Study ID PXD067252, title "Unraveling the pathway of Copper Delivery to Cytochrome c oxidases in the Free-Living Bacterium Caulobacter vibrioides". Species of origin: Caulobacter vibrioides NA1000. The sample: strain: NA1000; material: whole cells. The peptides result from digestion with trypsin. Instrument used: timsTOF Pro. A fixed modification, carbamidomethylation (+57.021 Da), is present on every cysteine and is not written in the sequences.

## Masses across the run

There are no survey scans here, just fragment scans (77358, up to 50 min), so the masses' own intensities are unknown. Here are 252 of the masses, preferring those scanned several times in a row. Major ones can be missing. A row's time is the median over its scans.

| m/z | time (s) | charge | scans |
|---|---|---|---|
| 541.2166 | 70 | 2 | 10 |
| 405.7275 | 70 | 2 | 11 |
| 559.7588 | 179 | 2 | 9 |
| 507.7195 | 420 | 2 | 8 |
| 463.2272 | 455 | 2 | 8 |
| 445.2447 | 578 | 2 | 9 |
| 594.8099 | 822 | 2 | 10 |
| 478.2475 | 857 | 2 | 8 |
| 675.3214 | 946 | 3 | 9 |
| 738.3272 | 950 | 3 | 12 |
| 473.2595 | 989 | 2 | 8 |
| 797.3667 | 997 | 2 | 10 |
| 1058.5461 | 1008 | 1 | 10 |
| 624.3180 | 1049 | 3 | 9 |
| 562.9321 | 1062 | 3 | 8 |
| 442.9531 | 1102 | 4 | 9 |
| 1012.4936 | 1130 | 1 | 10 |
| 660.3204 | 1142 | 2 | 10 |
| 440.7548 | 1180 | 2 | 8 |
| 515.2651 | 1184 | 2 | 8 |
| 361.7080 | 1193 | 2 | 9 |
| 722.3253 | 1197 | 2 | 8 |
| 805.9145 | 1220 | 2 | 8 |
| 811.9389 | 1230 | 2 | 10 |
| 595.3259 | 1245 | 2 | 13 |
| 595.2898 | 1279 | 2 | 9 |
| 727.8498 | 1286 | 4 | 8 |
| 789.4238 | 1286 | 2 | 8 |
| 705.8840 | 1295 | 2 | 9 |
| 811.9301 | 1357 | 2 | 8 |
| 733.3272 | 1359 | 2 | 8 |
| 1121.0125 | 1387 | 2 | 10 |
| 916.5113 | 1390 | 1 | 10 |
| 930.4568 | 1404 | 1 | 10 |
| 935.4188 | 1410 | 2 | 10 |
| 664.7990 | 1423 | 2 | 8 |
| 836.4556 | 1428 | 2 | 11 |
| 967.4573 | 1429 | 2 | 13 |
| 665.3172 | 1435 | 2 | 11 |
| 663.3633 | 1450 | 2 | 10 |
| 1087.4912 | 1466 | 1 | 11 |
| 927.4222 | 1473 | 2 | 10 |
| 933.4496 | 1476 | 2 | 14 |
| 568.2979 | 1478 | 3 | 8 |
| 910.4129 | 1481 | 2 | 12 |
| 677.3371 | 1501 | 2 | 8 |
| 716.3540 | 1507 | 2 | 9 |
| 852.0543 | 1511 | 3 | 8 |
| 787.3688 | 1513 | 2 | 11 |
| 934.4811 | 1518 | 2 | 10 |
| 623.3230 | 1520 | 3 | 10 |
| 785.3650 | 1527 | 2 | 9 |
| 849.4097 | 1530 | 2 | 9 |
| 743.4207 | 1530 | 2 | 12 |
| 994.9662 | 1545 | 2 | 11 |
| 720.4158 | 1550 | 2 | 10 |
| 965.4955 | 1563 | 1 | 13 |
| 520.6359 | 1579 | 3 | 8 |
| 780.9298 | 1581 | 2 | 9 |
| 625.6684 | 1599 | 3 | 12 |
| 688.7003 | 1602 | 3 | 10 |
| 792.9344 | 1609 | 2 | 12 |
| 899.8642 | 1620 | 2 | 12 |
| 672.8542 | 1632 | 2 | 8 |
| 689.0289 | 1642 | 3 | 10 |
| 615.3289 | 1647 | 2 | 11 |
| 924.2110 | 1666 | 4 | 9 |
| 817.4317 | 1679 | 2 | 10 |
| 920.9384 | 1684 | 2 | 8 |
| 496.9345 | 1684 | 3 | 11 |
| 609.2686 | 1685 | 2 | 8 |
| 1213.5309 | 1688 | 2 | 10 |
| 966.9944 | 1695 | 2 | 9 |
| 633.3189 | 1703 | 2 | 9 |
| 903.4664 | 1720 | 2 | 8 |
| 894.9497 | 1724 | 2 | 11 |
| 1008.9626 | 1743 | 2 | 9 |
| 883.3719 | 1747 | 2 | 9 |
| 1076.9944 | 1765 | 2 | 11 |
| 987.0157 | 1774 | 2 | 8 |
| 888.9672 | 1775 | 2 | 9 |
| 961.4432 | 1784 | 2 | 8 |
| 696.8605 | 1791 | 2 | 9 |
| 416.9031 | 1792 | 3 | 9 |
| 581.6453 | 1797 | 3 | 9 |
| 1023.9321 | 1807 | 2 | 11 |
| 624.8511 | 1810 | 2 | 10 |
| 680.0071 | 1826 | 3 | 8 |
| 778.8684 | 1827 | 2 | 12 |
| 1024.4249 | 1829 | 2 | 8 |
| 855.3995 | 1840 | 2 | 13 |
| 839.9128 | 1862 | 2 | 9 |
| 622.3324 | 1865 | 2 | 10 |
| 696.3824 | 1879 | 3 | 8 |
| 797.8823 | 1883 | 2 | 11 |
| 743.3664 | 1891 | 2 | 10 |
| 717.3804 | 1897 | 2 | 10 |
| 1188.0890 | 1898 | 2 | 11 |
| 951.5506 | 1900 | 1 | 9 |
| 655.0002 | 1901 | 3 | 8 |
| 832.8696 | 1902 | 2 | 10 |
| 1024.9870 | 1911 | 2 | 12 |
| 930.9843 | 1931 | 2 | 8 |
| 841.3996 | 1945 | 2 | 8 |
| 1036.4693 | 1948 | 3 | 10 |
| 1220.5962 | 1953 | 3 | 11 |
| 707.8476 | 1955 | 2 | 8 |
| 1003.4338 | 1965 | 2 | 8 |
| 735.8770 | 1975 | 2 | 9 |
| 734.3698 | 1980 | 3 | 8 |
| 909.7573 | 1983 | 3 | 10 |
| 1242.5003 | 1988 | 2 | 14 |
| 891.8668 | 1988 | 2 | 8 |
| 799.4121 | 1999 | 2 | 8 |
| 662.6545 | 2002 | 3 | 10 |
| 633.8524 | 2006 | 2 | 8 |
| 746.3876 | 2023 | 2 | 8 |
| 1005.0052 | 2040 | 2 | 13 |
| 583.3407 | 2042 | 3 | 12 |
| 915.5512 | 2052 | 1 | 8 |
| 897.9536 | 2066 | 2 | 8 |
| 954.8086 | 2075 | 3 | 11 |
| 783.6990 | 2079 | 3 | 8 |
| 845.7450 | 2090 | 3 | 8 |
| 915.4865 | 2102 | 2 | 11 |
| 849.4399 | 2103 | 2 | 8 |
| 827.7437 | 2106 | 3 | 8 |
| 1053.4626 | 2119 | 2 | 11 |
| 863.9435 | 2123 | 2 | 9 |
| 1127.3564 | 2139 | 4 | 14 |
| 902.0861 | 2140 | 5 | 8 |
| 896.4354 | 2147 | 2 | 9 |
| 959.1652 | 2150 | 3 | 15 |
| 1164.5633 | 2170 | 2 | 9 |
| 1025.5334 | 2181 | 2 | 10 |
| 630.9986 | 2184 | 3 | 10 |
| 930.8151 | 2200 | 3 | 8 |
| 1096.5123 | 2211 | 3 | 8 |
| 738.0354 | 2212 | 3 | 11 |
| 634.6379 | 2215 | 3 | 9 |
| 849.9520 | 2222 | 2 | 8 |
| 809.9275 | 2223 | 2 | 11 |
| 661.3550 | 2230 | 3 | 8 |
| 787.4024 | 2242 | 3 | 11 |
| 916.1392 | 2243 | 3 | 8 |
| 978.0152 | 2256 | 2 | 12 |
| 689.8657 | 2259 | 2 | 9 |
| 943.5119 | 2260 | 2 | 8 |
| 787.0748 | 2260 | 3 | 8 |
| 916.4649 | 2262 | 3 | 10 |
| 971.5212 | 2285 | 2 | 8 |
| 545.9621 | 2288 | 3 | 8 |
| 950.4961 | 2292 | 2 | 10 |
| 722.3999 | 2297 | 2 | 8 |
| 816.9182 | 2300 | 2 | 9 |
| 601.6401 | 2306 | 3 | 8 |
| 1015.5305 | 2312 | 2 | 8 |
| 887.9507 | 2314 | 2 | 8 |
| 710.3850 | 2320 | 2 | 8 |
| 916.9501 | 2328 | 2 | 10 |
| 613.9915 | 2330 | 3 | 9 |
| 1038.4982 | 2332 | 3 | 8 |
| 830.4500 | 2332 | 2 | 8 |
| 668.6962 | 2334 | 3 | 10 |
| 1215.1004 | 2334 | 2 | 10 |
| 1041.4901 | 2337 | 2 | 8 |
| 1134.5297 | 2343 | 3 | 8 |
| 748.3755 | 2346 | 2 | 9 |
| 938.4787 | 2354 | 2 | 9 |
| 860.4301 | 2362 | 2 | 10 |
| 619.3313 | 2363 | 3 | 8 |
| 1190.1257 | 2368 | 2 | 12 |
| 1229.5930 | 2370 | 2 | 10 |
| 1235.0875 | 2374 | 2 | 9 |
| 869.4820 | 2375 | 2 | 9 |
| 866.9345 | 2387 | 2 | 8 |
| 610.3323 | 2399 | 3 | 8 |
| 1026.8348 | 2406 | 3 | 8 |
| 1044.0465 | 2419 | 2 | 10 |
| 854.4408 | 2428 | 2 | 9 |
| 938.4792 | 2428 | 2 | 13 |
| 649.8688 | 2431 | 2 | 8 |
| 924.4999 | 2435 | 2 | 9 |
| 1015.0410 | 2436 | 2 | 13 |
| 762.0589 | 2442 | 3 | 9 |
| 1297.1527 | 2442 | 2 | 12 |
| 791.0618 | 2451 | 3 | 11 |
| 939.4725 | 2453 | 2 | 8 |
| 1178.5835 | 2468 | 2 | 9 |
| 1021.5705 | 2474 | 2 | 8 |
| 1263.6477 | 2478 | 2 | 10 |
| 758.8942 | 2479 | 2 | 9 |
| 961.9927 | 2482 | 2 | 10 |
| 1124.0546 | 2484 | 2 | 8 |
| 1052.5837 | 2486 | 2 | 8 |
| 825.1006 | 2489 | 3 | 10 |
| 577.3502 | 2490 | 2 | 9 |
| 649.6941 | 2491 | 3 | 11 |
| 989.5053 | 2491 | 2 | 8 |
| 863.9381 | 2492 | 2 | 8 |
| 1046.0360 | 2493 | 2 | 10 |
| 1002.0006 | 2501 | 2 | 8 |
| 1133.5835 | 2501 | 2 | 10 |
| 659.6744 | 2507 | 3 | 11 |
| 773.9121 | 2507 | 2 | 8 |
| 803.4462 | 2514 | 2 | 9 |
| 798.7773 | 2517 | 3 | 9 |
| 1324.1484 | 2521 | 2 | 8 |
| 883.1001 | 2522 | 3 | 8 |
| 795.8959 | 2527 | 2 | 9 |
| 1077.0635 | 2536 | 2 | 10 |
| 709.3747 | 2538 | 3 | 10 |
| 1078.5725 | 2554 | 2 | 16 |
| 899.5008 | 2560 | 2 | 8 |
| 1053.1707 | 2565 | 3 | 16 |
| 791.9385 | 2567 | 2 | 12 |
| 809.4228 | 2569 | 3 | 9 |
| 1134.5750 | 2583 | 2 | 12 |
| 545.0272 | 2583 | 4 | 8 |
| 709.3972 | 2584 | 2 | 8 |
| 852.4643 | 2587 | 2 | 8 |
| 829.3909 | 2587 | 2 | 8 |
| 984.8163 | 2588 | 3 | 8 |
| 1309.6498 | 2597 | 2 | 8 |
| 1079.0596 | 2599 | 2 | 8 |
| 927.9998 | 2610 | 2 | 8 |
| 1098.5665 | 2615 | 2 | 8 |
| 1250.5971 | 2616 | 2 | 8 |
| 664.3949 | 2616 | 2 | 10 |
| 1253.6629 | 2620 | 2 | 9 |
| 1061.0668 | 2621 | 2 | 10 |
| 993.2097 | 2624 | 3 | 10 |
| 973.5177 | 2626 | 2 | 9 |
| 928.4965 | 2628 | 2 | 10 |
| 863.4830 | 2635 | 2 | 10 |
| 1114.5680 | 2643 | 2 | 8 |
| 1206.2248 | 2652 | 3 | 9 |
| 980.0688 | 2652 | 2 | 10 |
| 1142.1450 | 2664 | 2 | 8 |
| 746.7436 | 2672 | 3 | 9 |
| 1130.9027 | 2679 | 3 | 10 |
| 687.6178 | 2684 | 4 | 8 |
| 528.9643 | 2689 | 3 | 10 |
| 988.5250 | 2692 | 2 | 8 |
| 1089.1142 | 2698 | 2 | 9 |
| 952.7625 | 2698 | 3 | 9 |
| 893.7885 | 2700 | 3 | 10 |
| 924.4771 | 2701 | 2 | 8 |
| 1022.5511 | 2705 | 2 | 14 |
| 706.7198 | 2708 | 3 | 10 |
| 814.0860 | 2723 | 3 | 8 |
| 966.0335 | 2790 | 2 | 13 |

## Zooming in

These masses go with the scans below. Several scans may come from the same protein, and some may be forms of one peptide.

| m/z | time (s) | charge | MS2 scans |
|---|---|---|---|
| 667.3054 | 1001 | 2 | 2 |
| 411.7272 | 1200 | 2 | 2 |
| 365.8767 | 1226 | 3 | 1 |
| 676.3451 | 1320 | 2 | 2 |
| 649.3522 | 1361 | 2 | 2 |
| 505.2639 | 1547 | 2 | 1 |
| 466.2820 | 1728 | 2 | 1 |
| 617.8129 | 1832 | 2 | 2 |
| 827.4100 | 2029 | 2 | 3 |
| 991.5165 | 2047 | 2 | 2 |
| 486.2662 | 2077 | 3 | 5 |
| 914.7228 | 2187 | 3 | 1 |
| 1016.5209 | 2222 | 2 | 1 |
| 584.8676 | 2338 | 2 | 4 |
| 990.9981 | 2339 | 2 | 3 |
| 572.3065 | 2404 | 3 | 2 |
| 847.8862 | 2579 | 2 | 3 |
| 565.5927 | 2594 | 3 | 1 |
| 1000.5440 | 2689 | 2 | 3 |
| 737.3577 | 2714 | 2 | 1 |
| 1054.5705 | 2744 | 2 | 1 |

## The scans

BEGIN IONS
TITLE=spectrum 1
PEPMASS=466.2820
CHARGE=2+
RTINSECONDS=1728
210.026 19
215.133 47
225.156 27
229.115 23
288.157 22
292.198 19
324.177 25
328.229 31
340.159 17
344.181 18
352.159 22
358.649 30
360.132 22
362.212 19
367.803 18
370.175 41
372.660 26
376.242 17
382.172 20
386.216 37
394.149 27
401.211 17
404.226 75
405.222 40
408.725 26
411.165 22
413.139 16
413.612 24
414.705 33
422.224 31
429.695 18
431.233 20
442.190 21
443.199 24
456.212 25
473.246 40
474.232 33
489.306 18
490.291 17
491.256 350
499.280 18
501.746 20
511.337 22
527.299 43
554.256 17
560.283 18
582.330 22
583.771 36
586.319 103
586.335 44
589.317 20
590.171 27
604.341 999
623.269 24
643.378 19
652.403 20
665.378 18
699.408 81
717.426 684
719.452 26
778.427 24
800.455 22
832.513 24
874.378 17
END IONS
Interpretation: TLILSTGAR
Match probability: 99%
Other candidates: nothing close
Source protein: Thioredoxin reductase (CCNA_03013, A0A0H3CAI8)
Peak assignments: y6 (604.341); y7 (717.426); y5 (491.256); y7-H2O (699.408); y4 (404.226); y6-H2O (586.335); y5-H2O (473.246); y4-H2O (386.216); y5-NH3 (474.232)

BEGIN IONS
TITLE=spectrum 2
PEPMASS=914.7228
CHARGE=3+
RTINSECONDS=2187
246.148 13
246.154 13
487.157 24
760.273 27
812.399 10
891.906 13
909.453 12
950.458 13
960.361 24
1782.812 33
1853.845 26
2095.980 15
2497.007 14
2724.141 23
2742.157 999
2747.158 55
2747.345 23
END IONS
Interpretation: no reliable match

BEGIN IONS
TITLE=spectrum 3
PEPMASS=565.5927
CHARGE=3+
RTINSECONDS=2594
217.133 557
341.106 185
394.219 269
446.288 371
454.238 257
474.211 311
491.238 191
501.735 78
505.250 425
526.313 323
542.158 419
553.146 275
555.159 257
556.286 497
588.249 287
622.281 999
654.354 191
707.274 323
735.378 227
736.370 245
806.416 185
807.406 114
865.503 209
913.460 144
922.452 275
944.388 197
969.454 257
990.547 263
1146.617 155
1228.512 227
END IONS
Interpretation: MDDAGASLQAIMAGMGR
Match probability: 90%
Other candidates: nothing close
Source protein: Gamma-glutamyl phosphate reductase (proA, A0A0H3CF85)
Peak assignments: y6 (622.281); y5-NH3 (474.211); y7 (735.378); y5 (491.238); y8 (806.416)

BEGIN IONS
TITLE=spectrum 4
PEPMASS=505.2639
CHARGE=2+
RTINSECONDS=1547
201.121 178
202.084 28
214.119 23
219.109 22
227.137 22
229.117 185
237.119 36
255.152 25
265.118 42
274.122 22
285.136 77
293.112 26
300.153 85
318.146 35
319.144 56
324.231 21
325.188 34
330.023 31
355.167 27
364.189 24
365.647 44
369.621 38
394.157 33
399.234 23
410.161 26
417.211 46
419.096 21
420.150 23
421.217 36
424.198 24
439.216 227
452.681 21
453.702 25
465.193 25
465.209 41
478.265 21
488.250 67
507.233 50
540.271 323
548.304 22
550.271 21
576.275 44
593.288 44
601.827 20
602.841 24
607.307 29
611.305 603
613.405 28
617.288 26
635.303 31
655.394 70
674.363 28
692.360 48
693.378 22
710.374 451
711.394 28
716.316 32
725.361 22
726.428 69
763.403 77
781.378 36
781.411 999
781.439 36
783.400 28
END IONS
Interpretation: DIAVATYEK
Match probability: 99%
Other candidates: nothing close
Source protein: Outer membrane efflux protein (CCNA_00849, A0A0H3C7Y7)
Peak assignments: y7 (781.411); y5 (611.305); y6 (710.374); y4 (540.271); y3 (439.216); b2 (229.117); a2 (201.121); b3 (300.153); y7-H2O (763.403); y6-H2O (692.360); y5-H2O (593.288); internal TY (265.118); internal YE (293.112)

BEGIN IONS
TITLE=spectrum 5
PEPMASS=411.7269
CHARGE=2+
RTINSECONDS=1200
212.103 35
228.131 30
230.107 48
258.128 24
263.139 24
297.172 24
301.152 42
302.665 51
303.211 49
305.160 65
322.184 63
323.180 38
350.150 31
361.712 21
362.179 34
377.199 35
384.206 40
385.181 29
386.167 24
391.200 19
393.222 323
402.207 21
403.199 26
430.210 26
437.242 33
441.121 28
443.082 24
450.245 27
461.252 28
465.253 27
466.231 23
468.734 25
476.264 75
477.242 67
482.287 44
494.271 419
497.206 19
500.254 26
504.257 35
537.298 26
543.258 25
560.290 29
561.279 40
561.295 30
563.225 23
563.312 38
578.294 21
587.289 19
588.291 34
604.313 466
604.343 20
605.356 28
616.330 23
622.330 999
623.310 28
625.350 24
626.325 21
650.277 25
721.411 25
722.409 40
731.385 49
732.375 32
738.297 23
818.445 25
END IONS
Interpretation: TVQTAFR
Match probability: 99%
Other candidates: nothing close
Source protein: Outer membrane efflux protein (CCNA_00849, A0A0H3C7Y7)
Peak assignments: y5 (622.330); y5-H2O (604.313); y4 (494.271); y3 (393.222); y4-H2O (476.264); y4-NH3 (477.242); y2-NH3 (305.160); y2 (322.184); y5-H2O 2+ (302.665); internal QTA (301.152); y6 (721.411)

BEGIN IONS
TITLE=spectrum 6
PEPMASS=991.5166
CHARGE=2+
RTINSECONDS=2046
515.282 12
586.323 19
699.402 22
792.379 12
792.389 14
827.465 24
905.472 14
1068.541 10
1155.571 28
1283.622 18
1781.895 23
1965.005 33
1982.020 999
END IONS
Interpretation: SLKDAALQSYLATEQTSR
Match probability: 90%
Other candidates: nothing close
Source protein: Outer membrane efflux protein (CCNA_00849, A0A0H3C7Y7)
Peak assignments: precursor (1982.020); y10 (1155.571); b8 (827.465); y16 (1781.895); b7 (699.402); b6 (586.323); y11 (1283.622); y7 (792.389); y8 (905.472); b5 (515.282); y9 (1068.541)

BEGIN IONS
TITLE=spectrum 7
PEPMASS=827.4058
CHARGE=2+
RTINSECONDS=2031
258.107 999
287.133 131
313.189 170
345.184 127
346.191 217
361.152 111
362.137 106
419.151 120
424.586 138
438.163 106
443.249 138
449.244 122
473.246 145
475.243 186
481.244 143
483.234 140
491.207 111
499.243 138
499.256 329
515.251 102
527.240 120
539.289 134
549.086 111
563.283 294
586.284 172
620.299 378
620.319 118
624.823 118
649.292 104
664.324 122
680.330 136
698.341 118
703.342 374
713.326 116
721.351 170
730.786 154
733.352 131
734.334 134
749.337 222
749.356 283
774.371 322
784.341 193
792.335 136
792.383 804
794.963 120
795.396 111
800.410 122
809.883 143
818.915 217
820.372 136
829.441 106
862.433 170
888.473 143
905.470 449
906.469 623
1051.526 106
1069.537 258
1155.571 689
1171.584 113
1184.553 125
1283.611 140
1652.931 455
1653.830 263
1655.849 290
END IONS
Against scan 6, the neutral mass is about 328.22 Da lighter. The peaks in common include scan 6's y7, y8, y10 and y11. Moved by the same mass: that scan's b6 to 258.107 (b3 here).
Interpretation: DAALQSYLATEQTSR
Match probability: 99%
Other candidates: nothing close
Source protein: Outer membrane efflux protein (CCNA_00849, A0A0H3C7Y7)
Peak assignments: b3 (258.107); y7 (792.383); y10 (1155.571); y8 (905.470); y5 (620.299); y6-H2O (703.342); b5 (499.256); y7-H2O (774.371); b7 (749.356); b6 (586.284); internal ALQ (313.189); y6 (721.351); b8 (862.433); y4-H2O (473.246); b5-H2O (481.244); y11 (1283.611); y3-H2O (345.184); internal YLAT (449.244); y9-NH3 (1051.526)

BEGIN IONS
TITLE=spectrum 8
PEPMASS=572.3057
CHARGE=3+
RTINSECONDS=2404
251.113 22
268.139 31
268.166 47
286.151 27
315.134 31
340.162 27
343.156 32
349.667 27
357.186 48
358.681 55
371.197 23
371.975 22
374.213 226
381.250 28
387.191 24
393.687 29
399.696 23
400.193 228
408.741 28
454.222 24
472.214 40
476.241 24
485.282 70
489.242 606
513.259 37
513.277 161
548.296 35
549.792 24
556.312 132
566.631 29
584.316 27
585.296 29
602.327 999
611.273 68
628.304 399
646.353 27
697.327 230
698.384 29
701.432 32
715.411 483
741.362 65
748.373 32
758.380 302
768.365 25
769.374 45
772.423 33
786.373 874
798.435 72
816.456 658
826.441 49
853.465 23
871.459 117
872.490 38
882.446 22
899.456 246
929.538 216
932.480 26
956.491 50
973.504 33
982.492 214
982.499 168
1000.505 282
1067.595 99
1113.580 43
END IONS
Interpretation: RDAGLDSALTLLDAQR
Match probability: 99%
Other candidates: nothing close
Source protein: Outer membrane efflux protein (CCNA_00849, A0A0H3C7Y7)
Peak assignments: y5 (602.327); b8 (786.373); y7 (816.456); y4 (489.242); y6 (715.411); b6 (628.304); a8 (758.380); b10 (1000.505); b9 (899.456); b7-H2O (697.327); b4 (400.193); y3 (374.213); y8 (929.538); b10-H2O (982.492); b5 (513.277); a9 (871.459); a5 (485.282); b6-NH3 (611.273); y3-NH3 (357.186); b11 (1113.580); y4-NH3 (472.214); b11-H2O 2+ (548.296); y6-NH3 (698.384); b8 2+ (393.687); precursor-NH3 3+ (566.631); y5-NH3 (585.296); y2-NH3 (286.151); y5-H2O (584.316); b8-H2O (768.365)

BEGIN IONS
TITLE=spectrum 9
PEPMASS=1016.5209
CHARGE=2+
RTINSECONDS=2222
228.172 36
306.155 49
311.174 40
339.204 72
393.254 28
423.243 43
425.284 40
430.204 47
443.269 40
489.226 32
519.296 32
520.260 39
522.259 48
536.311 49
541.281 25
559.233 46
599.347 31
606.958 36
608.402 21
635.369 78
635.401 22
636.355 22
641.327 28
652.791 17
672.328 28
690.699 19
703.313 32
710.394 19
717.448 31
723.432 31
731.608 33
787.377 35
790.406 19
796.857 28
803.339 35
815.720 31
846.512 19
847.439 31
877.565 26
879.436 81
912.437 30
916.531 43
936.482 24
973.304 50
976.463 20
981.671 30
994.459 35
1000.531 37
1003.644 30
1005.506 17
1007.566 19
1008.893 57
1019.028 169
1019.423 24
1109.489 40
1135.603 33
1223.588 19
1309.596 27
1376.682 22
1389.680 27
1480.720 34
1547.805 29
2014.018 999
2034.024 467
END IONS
Interpretation: QPITLVASLDDSKGSVDMR
Match probability: 90%
Other candidates: nothing close
Source protein: Thioredoxin reductase (CCNA_03013, A0A0H3CAI8)
Peak assignments: y8 (879.436); b6-NH3 (635.369); b3 (339.204); y2 (306.155); b5-NH3 (536.311); y10 (1109.489); y4 (520.260); y9 (994.459); b11-H2O (1135.603); y9-NH3 2+ (489.226); b7 (723.432); y16 2+ (847.439); y12 (1309.596); y9-H2O (976.463)

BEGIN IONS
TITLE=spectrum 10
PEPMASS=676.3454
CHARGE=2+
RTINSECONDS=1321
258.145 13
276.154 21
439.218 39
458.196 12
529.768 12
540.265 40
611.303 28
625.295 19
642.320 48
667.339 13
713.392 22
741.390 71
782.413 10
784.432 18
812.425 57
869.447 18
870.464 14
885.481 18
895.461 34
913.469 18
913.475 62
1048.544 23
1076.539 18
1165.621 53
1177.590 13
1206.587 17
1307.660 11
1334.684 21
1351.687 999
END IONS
Relative to scan 4, the neutral mass is about 342.16 Da heavier. Recurring here: that scan's y3, y4 and y5. Shifted by that mass: that scan's b3 to 642.320 (b6 here).
Interpretation: ADRDIAVATYEK
Match probability: 99%
Other candidates: nothing close
Source protein: Outer membrane efflux protein (CCNA_00849, A0A0H3C7Y7)
Peak assignments: precursor (1351.687); b7 (741.390); b9 (913.475); b8 (812.425); y10 (1165.621); b6 (642.320); y4 (540.265); y3 (439.218); b9-H2O (895.461); y5 (611.303); a10 (1048.544); a7 (713.392); y2 (276.154); b6-NH3 (625.295); b10 (1076.539); a9 (885.481); a8 (784.432); precursor-H2O 2+ (667.339); y2-H2O (258.145); b4 (458.196); b10-H2O 2+ (529.768)

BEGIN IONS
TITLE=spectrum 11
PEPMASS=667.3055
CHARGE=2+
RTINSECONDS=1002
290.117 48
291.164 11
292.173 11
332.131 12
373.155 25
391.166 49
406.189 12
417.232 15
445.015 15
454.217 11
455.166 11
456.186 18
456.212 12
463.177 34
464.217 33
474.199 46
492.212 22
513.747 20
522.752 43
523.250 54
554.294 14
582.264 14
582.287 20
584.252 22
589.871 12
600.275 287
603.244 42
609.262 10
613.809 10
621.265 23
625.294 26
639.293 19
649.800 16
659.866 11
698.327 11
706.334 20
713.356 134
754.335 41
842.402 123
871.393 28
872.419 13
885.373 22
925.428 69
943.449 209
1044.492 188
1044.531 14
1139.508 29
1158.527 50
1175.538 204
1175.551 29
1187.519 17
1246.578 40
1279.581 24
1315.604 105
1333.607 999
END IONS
Interpretation: SAMTTEIHGDGSK
Match probability: 99%
Other candidates: nothing close
Source protein: Thioredoxin reductase (CCNA_03013, A0A0H3CAI8)
Peak assignments: precursor (1333.607); y6 (600.275); y9 (943.449); y11 (1175.538); y10 (1044.492); y7 (713.356); y8 (842.402); y9-H2O (925.428); y10 2+ isotope (523.250); y11-NH3 (1158.527); b4 (391.166); b3 (290.117); b5-H2O (474.199); y10 2+ (522.752); b6-H2O (603.244); y12 (1246.578); a5 (464.217); b8 (871.393); b4-H2O (373.155); b6 (621.265); b5 (492.212); y10-H2O 2+ (513.747); b12 (1187.519); y6-H2O (582.264); y4 (406.189); y3 (291.164)

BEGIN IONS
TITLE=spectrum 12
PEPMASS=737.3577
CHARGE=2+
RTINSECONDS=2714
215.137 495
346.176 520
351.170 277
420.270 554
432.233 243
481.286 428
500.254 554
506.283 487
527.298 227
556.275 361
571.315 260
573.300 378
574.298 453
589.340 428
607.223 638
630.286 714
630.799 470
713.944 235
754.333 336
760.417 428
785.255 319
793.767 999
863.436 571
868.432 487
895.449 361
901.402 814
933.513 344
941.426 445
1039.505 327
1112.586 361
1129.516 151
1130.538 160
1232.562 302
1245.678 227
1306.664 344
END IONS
Interpretation: unknown

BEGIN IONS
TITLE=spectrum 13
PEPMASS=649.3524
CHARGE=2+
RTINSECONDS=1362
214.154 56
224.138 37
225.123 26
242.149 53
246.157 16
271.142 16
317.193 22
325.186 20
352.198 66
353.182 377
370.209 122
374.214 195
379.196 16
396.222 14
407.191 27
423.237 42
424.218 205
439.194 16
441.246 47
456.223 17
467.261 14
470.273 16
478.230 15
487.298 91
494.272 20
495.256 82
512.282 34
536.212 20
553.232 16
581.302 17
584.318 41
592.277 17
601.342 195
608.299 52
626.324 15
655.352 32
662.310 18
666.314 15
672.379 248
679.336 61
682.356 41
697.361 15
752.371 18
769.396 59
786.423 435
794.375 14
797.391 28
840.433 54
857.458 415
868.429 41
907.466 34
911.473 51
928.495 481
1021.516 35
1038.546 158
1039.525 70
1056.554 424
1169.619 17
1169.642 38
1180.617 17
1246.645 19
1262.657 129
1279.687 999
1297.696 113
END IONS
Interpretation: QLQAANANIGAAR
Match probability: 99%
Other candidates: nothing close
Source protein: Outer membrane efflux protein (CCNA_00849, A0A0H3C7Y7)
Peak assignments: y10 (928.495); y8 (786.423); y11 (1056.554); y9 (857.458); b3-NH3 (353.182); y7 (672.379); b4-NH3 (424.218); y4 (374.214); y6 (601.342); b3 (370.209); precursor (1297.696); y5 (487.298); b5-NH3 (495.256); y11-NH3 (1039.525); b3-H2O (352.198); y8-NH3 (769.396); a2 (214.154); y9-NH3 (840.433); b2 (242.149); y10-NH3 (911.473); b4 (441.246); b4-H2O (423.237); y6-NH3 (584.318); y12 (1169.642); b2-H2O (224.138); b9-NH3 (907.466); b5 (512.282); y7-NH3 (655.352); b2-NH3 (225.123); y3 (317.193); b5-H2O (494.272); y2 (246.157); y5-NH3 (470.273); internal QAA (271.142); b6 (626.324); b7 (697.361); b8-NH3 (794.375)

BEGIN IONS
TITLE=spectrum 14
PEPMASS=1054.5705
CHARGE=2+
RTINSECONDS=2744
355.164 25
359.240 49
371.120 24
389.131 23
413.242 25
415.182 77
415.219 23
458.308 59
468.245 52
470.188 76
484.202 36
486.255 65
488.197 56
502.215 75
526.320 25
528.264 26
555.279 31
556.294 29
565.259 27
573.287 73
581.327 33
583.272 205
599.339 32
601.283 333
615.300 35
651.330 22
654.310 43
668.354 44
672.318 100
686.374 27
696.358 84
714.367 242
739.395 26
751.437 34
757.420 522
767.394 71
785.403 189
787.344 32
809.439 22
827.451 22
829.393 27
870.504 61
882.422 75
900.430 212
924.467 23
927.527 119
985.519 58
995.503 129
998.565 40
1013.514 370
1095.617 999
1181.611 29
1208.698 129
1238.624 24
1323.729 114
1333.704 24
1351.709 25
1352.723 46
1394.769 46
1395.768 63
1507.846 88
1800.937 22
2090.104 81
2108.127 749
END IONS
Interpretation: LDADSVLADLPAGLPSDVLAR
Match probability: 99%
Other candidates: nothing close
Source protein: Outer membrane efflux protein (CCNA_00849, A0A0H3C7Y7)
Peak assignments: y11 (1095.617); precursor (2108.127); y7 (757.420); b10 (1013.514); b6 (601.283); b7 (714.367); b9 (900.430); b6-H2O (583.272); b8 (785.403); y12 (1208.698); b10-H2O (995.503); y9 (927.527); y13 (1323.729); y15 (1507.846); b7-H2O (696.358); b4 (415.182); b9-H2O (882.422); b5 (502.215); a6 (573.287); b8-H2O (767.394); y14 isotope (1395.768); y8 (870.504); y4 (458.308); a10 (985.519); y3 (359.240); y14 (1394.769); y10 (998.565); b5-H2O (484.202); b12 (1181.611); a7 (686.374); b14 (1351.709); internal LADL (413.242); b13 (1238.624); b14-H2O (1333.704); internal DSVL (415.219); internal DADS (389.131)

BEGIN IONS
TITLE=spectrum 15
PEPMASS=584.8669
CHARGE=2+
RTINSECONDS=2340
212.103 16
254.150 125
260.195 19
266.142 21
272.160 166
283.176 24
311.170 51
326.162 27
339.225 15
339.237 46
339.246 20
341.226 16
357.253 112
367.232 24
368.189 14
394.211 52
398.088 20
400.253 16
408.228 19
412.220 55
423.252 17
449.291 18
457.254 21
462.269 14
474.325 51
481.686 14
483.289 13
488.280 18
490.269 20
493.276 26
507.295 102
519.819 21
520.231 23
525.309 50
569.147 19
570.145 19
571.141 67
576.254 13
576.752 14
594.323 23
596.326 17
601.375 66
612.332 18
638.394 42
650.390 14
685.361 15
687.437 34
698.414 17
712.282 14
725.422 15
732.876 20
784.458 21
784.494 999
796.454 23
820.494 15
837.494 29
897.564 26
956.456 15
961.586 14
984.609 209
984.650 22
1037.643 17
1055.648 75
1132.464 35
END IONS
Interpretation: LASLPNVTIIK
Match probability: 99%
Other candidates: nothing close
Source protein: Thioredoxin reductase (CCNA_03013, A0A0H3CAI8)
Peak assignments: y7 (784.494); y9 (984.609); b3 (272.160); b3-H2O (254.150); y10 (1055.648); internal SLPN (412.220); internal PNV (311.170); y4 (474.325); y6 (687.437); y8 (897.564); b4-H2O (367.232); b8 (796.454); y10-NH3 2+ (519.819); y2 (260.195); y8 2+ (449.291); y10-H2O (1037.643); internal PN (212.103)

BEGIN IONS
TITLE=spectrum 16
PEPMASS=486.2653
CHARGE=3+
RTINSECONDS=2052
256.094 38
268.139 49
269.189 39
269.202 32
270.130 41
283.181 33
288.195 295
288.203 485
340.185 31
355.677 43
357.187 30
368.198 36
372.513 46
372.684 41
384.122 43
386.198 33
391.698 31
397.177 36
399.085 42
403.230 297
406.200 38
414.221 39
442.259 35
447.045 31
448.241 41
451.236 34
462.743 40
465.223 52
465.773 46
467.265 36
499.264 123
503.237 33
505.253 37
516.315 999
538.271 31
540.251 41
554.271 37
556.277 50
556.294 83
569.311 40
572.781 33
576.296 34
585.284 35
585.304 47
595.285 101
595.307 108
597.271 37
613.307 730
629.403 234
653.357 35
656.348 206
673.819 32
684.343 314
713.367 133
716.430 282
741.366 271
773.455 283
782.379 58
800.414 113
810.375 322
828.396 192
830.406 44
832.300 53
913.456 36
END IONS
Interpretation: QRVDGGAGSLLDLR
Match probability: 98%
Other candidates: nothing close
Source protein: Outer membrane efflux protein (CCNA_00849, A0A0H3C7Y7)
Peak assignments: y4 (516.315); b6 (613.307); y2 (288.203); b7 (684.343); y3 (403.230); y7 (773.455); y6 (716.430); b8 (741.366); y5 (629.403); a7 (656.348); b9 (828.396); a8 (713.367); b4 (499.264); b2-NH3 (268.139); b12 2+ (585.304); b5-NH3 2+ (270.130); b12-H2O 2+ (576.296); b5-H2O (538.271)

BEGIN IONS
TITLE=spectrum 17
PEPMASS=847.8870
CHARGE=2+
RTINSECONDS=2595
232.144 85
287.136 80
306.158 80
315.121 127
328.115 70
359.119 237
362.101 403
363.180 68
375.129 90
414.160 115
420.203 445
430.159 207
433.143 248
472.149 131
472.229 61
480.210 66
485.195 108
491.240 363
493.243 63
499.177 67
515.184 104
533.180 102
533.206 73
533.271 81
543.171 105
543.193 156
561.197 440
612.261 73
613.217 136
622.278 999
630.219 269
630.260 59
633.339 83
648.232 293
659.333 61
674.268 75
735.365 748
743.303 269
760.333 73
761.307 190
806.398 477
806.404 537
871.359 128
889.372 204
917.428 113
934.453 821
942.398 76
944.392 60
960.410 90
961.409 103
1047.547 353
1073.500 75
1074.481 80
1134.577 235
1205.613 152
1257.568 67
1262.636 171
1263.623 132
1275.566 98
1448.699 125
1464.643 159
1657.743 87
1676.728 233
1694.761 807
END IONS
The same neutral mass as scan 3, in a different charge state and at about the same time. The peaks in common include that scan's y5, y6, y7 and y8.
Interpretation: MDDAGASLQAIMAGMGR
Match probability: 99%
Other candidates: nothing close
Source protein: Gamma-glutamyl phosphate reductase (proA, A0A0H3CF85)
Peak assignments: y6 (622.278); y9 (934.453); precursor (1694.761); y7 (735.365); y8 (806.404); y4 (420.203); b6 (561.197); b3 (362.101); y5 (491.240); y10 (1047.547); b7 (648.232); b7-H2O (630.219); b8-H2O (743.303); b4 (433.143); internal DDAG (359.119); y11 (1134.577); b9 (889.372); b8 (761.307); y13 (1262.636); b6-H2O (543.193); y12 (1205.613); b5-H2O (472.149); b9-H2O (871.359); y15 (1448.699); y9-NH3 (917.428); b10 isotope (961.409); b13 (1275.566); b10 (960.410); y2 (232.144); internal AGAS (287.136); b10-H2O (942.398); b11 (1073.500); a6 (533.206); y3 (363.180); b13-H2O (1257.568)

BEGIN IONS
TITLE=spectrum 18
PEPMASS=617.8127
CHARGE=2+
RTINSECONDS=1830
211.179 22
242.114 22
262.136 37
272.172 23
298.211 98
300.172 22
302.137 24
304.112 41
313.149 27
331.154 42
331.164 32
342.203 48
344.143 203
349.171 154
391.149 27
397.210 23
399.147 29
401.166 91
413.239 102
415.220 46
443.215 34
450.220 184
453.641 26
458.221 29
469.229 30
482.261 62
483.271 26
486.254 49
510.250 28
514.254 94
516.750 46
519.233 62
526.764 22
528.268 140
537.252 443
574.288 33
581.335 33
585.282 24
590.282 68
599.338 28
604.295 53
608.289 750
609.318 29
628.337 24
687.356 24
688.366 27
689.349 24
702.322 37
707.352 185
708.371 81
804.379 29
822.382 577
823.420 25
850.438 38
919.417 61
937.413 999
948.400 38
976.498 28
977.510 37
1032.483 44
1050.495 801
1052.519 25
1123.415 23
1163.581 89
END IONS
Interpretation: ALLDDVASTSDK
Match probability: 99%
Other candidates: nothing close
Source protein: Thioredoxin reductase (CCNA_03013, A0A0H3CAI8)
Peak assignments: y9 (937.413); y10 (1050.495); y6 (608.289); y8 (822.382); y5 (537.252); internal LDD (344.143); y7 (707.352); y4 (450.220); y3 (349.171); b5 (528.268); b4 (413.239); b3 (298.211); internal DDVA (401.166); y11 (1163.581); y6-H2O (590.282); internal LLD (342.203); y10-H2O 2+ (516.750); y10-H2O (1032.483); internal TSD (304.112); y2 (262.136); internal LDDV (443.215); y3-H2O (331.164); y8-H2O (804.379); b6-H2O (609.318); b5-H2O (510.250); internal STSD (391.149); y7-H2O (689.349)

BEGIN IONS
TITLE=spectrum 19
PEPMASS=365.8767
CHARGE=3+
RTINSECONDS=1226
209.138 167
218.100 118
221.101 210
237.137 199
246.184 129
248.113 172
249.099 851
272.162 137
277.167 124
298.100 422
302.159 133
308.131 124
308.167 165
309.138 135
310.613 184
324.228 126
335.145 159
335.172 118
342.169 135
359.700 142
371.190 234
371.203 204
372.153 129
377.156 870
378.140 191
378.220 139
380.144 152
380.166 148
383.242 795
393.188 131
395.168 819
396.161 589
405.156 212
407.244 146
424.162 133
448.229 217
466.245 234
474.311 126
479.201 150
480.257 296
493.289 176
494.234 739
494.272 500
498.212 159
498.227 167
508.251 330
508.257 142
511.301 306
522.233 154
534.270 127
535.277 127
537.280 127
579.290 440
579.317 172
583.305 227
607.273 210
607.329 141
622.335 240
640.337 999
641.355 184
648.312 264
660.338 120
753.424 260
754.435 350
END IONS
Interpretation: LASALEQHVK
Match probability: 99%
Other candidates: nothing close
Source protein: Thioredoxin reductase (CCNA_03013, A0A0H3CAI8)
Peak assignments: y5 (640.337); internal EQH-H2O (377.156); internal EQH (395.168); y3 (383.242); y4-NH3 (494.272); internal LEQH (508.251); y4 (511.301); y6 (753.424); y5-H2O (622.335); y4-H2O (493.289); b3 (272.162); y2 (246.184)

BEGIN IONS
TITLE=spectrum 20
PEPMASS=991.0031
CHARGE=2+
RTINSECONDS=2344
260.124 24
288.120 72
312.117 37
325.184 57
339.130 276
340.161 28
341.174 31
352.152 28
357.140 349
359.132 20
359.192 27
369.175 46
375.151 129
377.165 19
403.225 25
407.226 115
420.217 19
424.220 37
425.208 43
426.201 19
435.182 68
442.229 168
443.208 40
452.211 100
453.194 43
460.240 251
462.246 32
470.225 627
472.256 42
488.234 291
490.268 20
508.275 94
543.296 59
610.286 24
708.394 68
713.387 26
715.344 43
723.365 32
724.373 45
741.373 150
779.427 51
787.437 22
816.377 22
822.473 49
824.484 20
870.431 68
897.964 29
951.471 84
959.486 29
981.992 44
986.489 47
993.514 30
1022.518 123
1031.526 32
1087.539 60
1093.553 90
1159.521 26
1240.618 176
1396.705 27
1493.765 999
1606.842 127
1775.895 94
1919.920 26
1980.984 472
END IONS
Interpretation: GETSIPGVFAAGDATVTPYK
Match probability: 99%
Other candidates: nothing close
Source protein: Thioredoxin reductase (CCNA_03013, A0A0H3CAI8)
Peak assignments: y15 (1493.765); b5-H2O (470.225); precursor (1980.984); b4-H2O (357.140); b5 (488.234); a5 (460.240); y12 (1240.618); b8 (741.373); b4 (375.151); y16 (1606.842); y10 (1022.518); y3 (407.226); y4 (508.275); y11 (1093.553); y9 (951.471); b3 (288.120); b9-H2O (870.431); y6 (708.394); b12 (1087.539); y7 (779.427); precursor-H2O 2+ (981.992); internal PGVFA (472.256); b8-H2O (723.365); y18 2+ (897.964); b10 (959.486); y14 (1396.705); a3 (260.124); y4-H2O (490.268)

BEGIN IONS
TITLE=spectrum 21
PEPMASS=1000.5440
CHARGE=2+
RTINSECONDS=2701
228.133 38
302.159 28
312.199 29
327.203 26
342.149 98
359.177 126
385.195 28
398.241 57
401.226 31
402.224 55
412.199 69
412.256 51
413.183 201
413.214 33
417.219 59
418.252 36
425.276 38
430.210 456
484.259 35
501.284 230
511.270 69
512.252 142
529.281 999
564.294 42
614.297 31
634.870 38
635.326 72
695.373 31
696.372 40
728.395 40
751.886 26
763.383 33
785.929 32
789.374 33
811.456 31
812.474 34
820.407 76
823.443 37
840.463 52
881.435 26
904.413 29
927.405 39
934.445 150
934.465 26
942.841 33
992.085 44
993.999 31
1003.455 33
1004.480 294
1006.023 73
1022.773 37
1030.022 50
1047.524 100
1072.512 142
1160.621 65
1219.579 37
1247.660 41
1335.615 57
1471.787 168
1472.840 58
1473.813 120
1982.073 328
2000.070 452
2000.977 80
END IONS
Interpretation: QVMAVPTILLNGQAFGQGR
Match probability: 99%
Other candidates: nothing close
Source protein: Thioredoxin reductase (CCNA_03013, A0A0H3CAI8)
Peak assignments: b5 (529.281); b4 (430.210); precursor (2000.070); a5 (501.284); b4-NH3 (413.183); y14 (1471.787); y9 (934.445); b5-NH3 (512.252); b3 (359.177); y10 (1047.524); b3-NH3 (342.149); y8 (820.407); y6 (635.326); b4-H2O (412.199); b5-H2O (511.270); y11 (1160.621); y4 (417.219); internal LLNG (398.241); b8 (840.463); y5 (564.294); internal PTIL (425.276); b2 (228.133); b8-NH3 (823.443); y7 (763.383); internal LNGQ (413.214); y15 2+ (785.929)

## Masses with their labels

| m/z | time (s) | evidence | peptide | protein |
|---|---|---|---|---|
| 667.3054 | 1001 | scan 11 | SAMTTEIHGDGSK | Thioredoxin reductase (A0A0H3CAI8) |
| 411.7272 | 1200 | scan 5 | TVQTAFR | Outer membrane efflux protein (A0A0H3C7Y7) |
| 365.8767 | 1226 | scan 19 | LASALEQHVK | Thioredoxin reductase (A0A0H3CAI8) |
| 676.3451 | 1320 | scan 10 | ADRDIAVATYEK | Outer membrane efflux protein (A0A0H3C7Y7) |
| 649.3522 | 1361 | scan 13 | QLQAANANIGAAR | Outer membrane efflux protein (A0A0H3C7Y7) |
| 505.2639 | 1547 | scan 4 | DIAVATYEK | Outer membrane efflux protein (A0A0H3C7Y7) |
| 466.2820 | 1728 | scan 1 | TLILSTGAR | Thioredoxin reductase (A0A0H3CAI8) |
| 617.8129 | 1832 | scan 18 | ALLDDVASTSDK | Thioredoxin reductase (A0A0H3CAI8) |
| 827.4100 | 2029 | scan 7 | DAALQSYLATEQTSR | Outer membrane efflux protein (A0A0H3C7Y7) |
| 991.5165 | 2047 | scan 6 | SLKDAALQSYLATEQTSR | Outer membrane efflux protein (A0A0H3C7Y7) |
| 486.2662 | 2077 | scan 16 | QRVDGGAGSLLDLR | Outer membrane efflux protein (A0A0H3C7Y7) |
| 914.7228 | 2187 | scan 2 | not assigned | - |
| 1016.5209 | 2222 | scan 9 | QPITLVASLDDSKGSVDMR | Thioredoxin reductase (A0A0H3CAI8) |
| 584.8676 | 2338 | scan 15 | LASLPNVTIIK | Thioredoxin reductase (A0A0H3CAI8) |
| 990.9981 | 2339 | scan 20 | GETSIPGVFAAGDATVTPYK | Thioredoxin reductase (A0A0H3CAI8) |
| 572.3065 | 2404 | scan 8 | RDAGLDSALTLLDAQR | Outer membrane efflux protein (A0A0H3C7Y7) |
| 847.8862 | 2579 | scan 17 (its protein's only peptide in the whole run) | MDDAGASLQAIMAGMGR | proA (rests on one peptide) |
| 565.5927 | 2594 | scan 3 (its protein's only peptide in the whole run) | MDDAGASLQAIMAGMGR | proA (rests on one peptide) |
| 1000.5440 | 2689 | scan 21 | QVMAVPTILLNGQAFGQGR | Thioredoxin reductase (A0A0H3CAI8) |
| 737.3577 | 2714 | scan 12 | not assigned | - |
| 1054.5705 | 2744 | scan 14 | LDADSVLADLPAGLPSDVLAR | Outer membrane efflux protein (A0A0H3C7Y7) |

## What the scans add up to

- Scans 1, 9, 11, 15, 18, 19, 20 and 21: 8 peptides of Thioredoxin reductase (CCNA_03013, A0A0H3CAI8). These scans cover residues 19-49, 166-184, 268-277, 316-324, 399-422 and 476-495 of its 527 residues.
- Scans 4, 5, 6, 7, 8, 10, 13, 14 and 16: 9 peptides of Outer membrane efflux protein (CCNA_00849, A0A0H3C7Y7). These scans cover residues 147-164, 207-220, 265-285, 295-307, 363-381 and 418-433 of its 467 residues.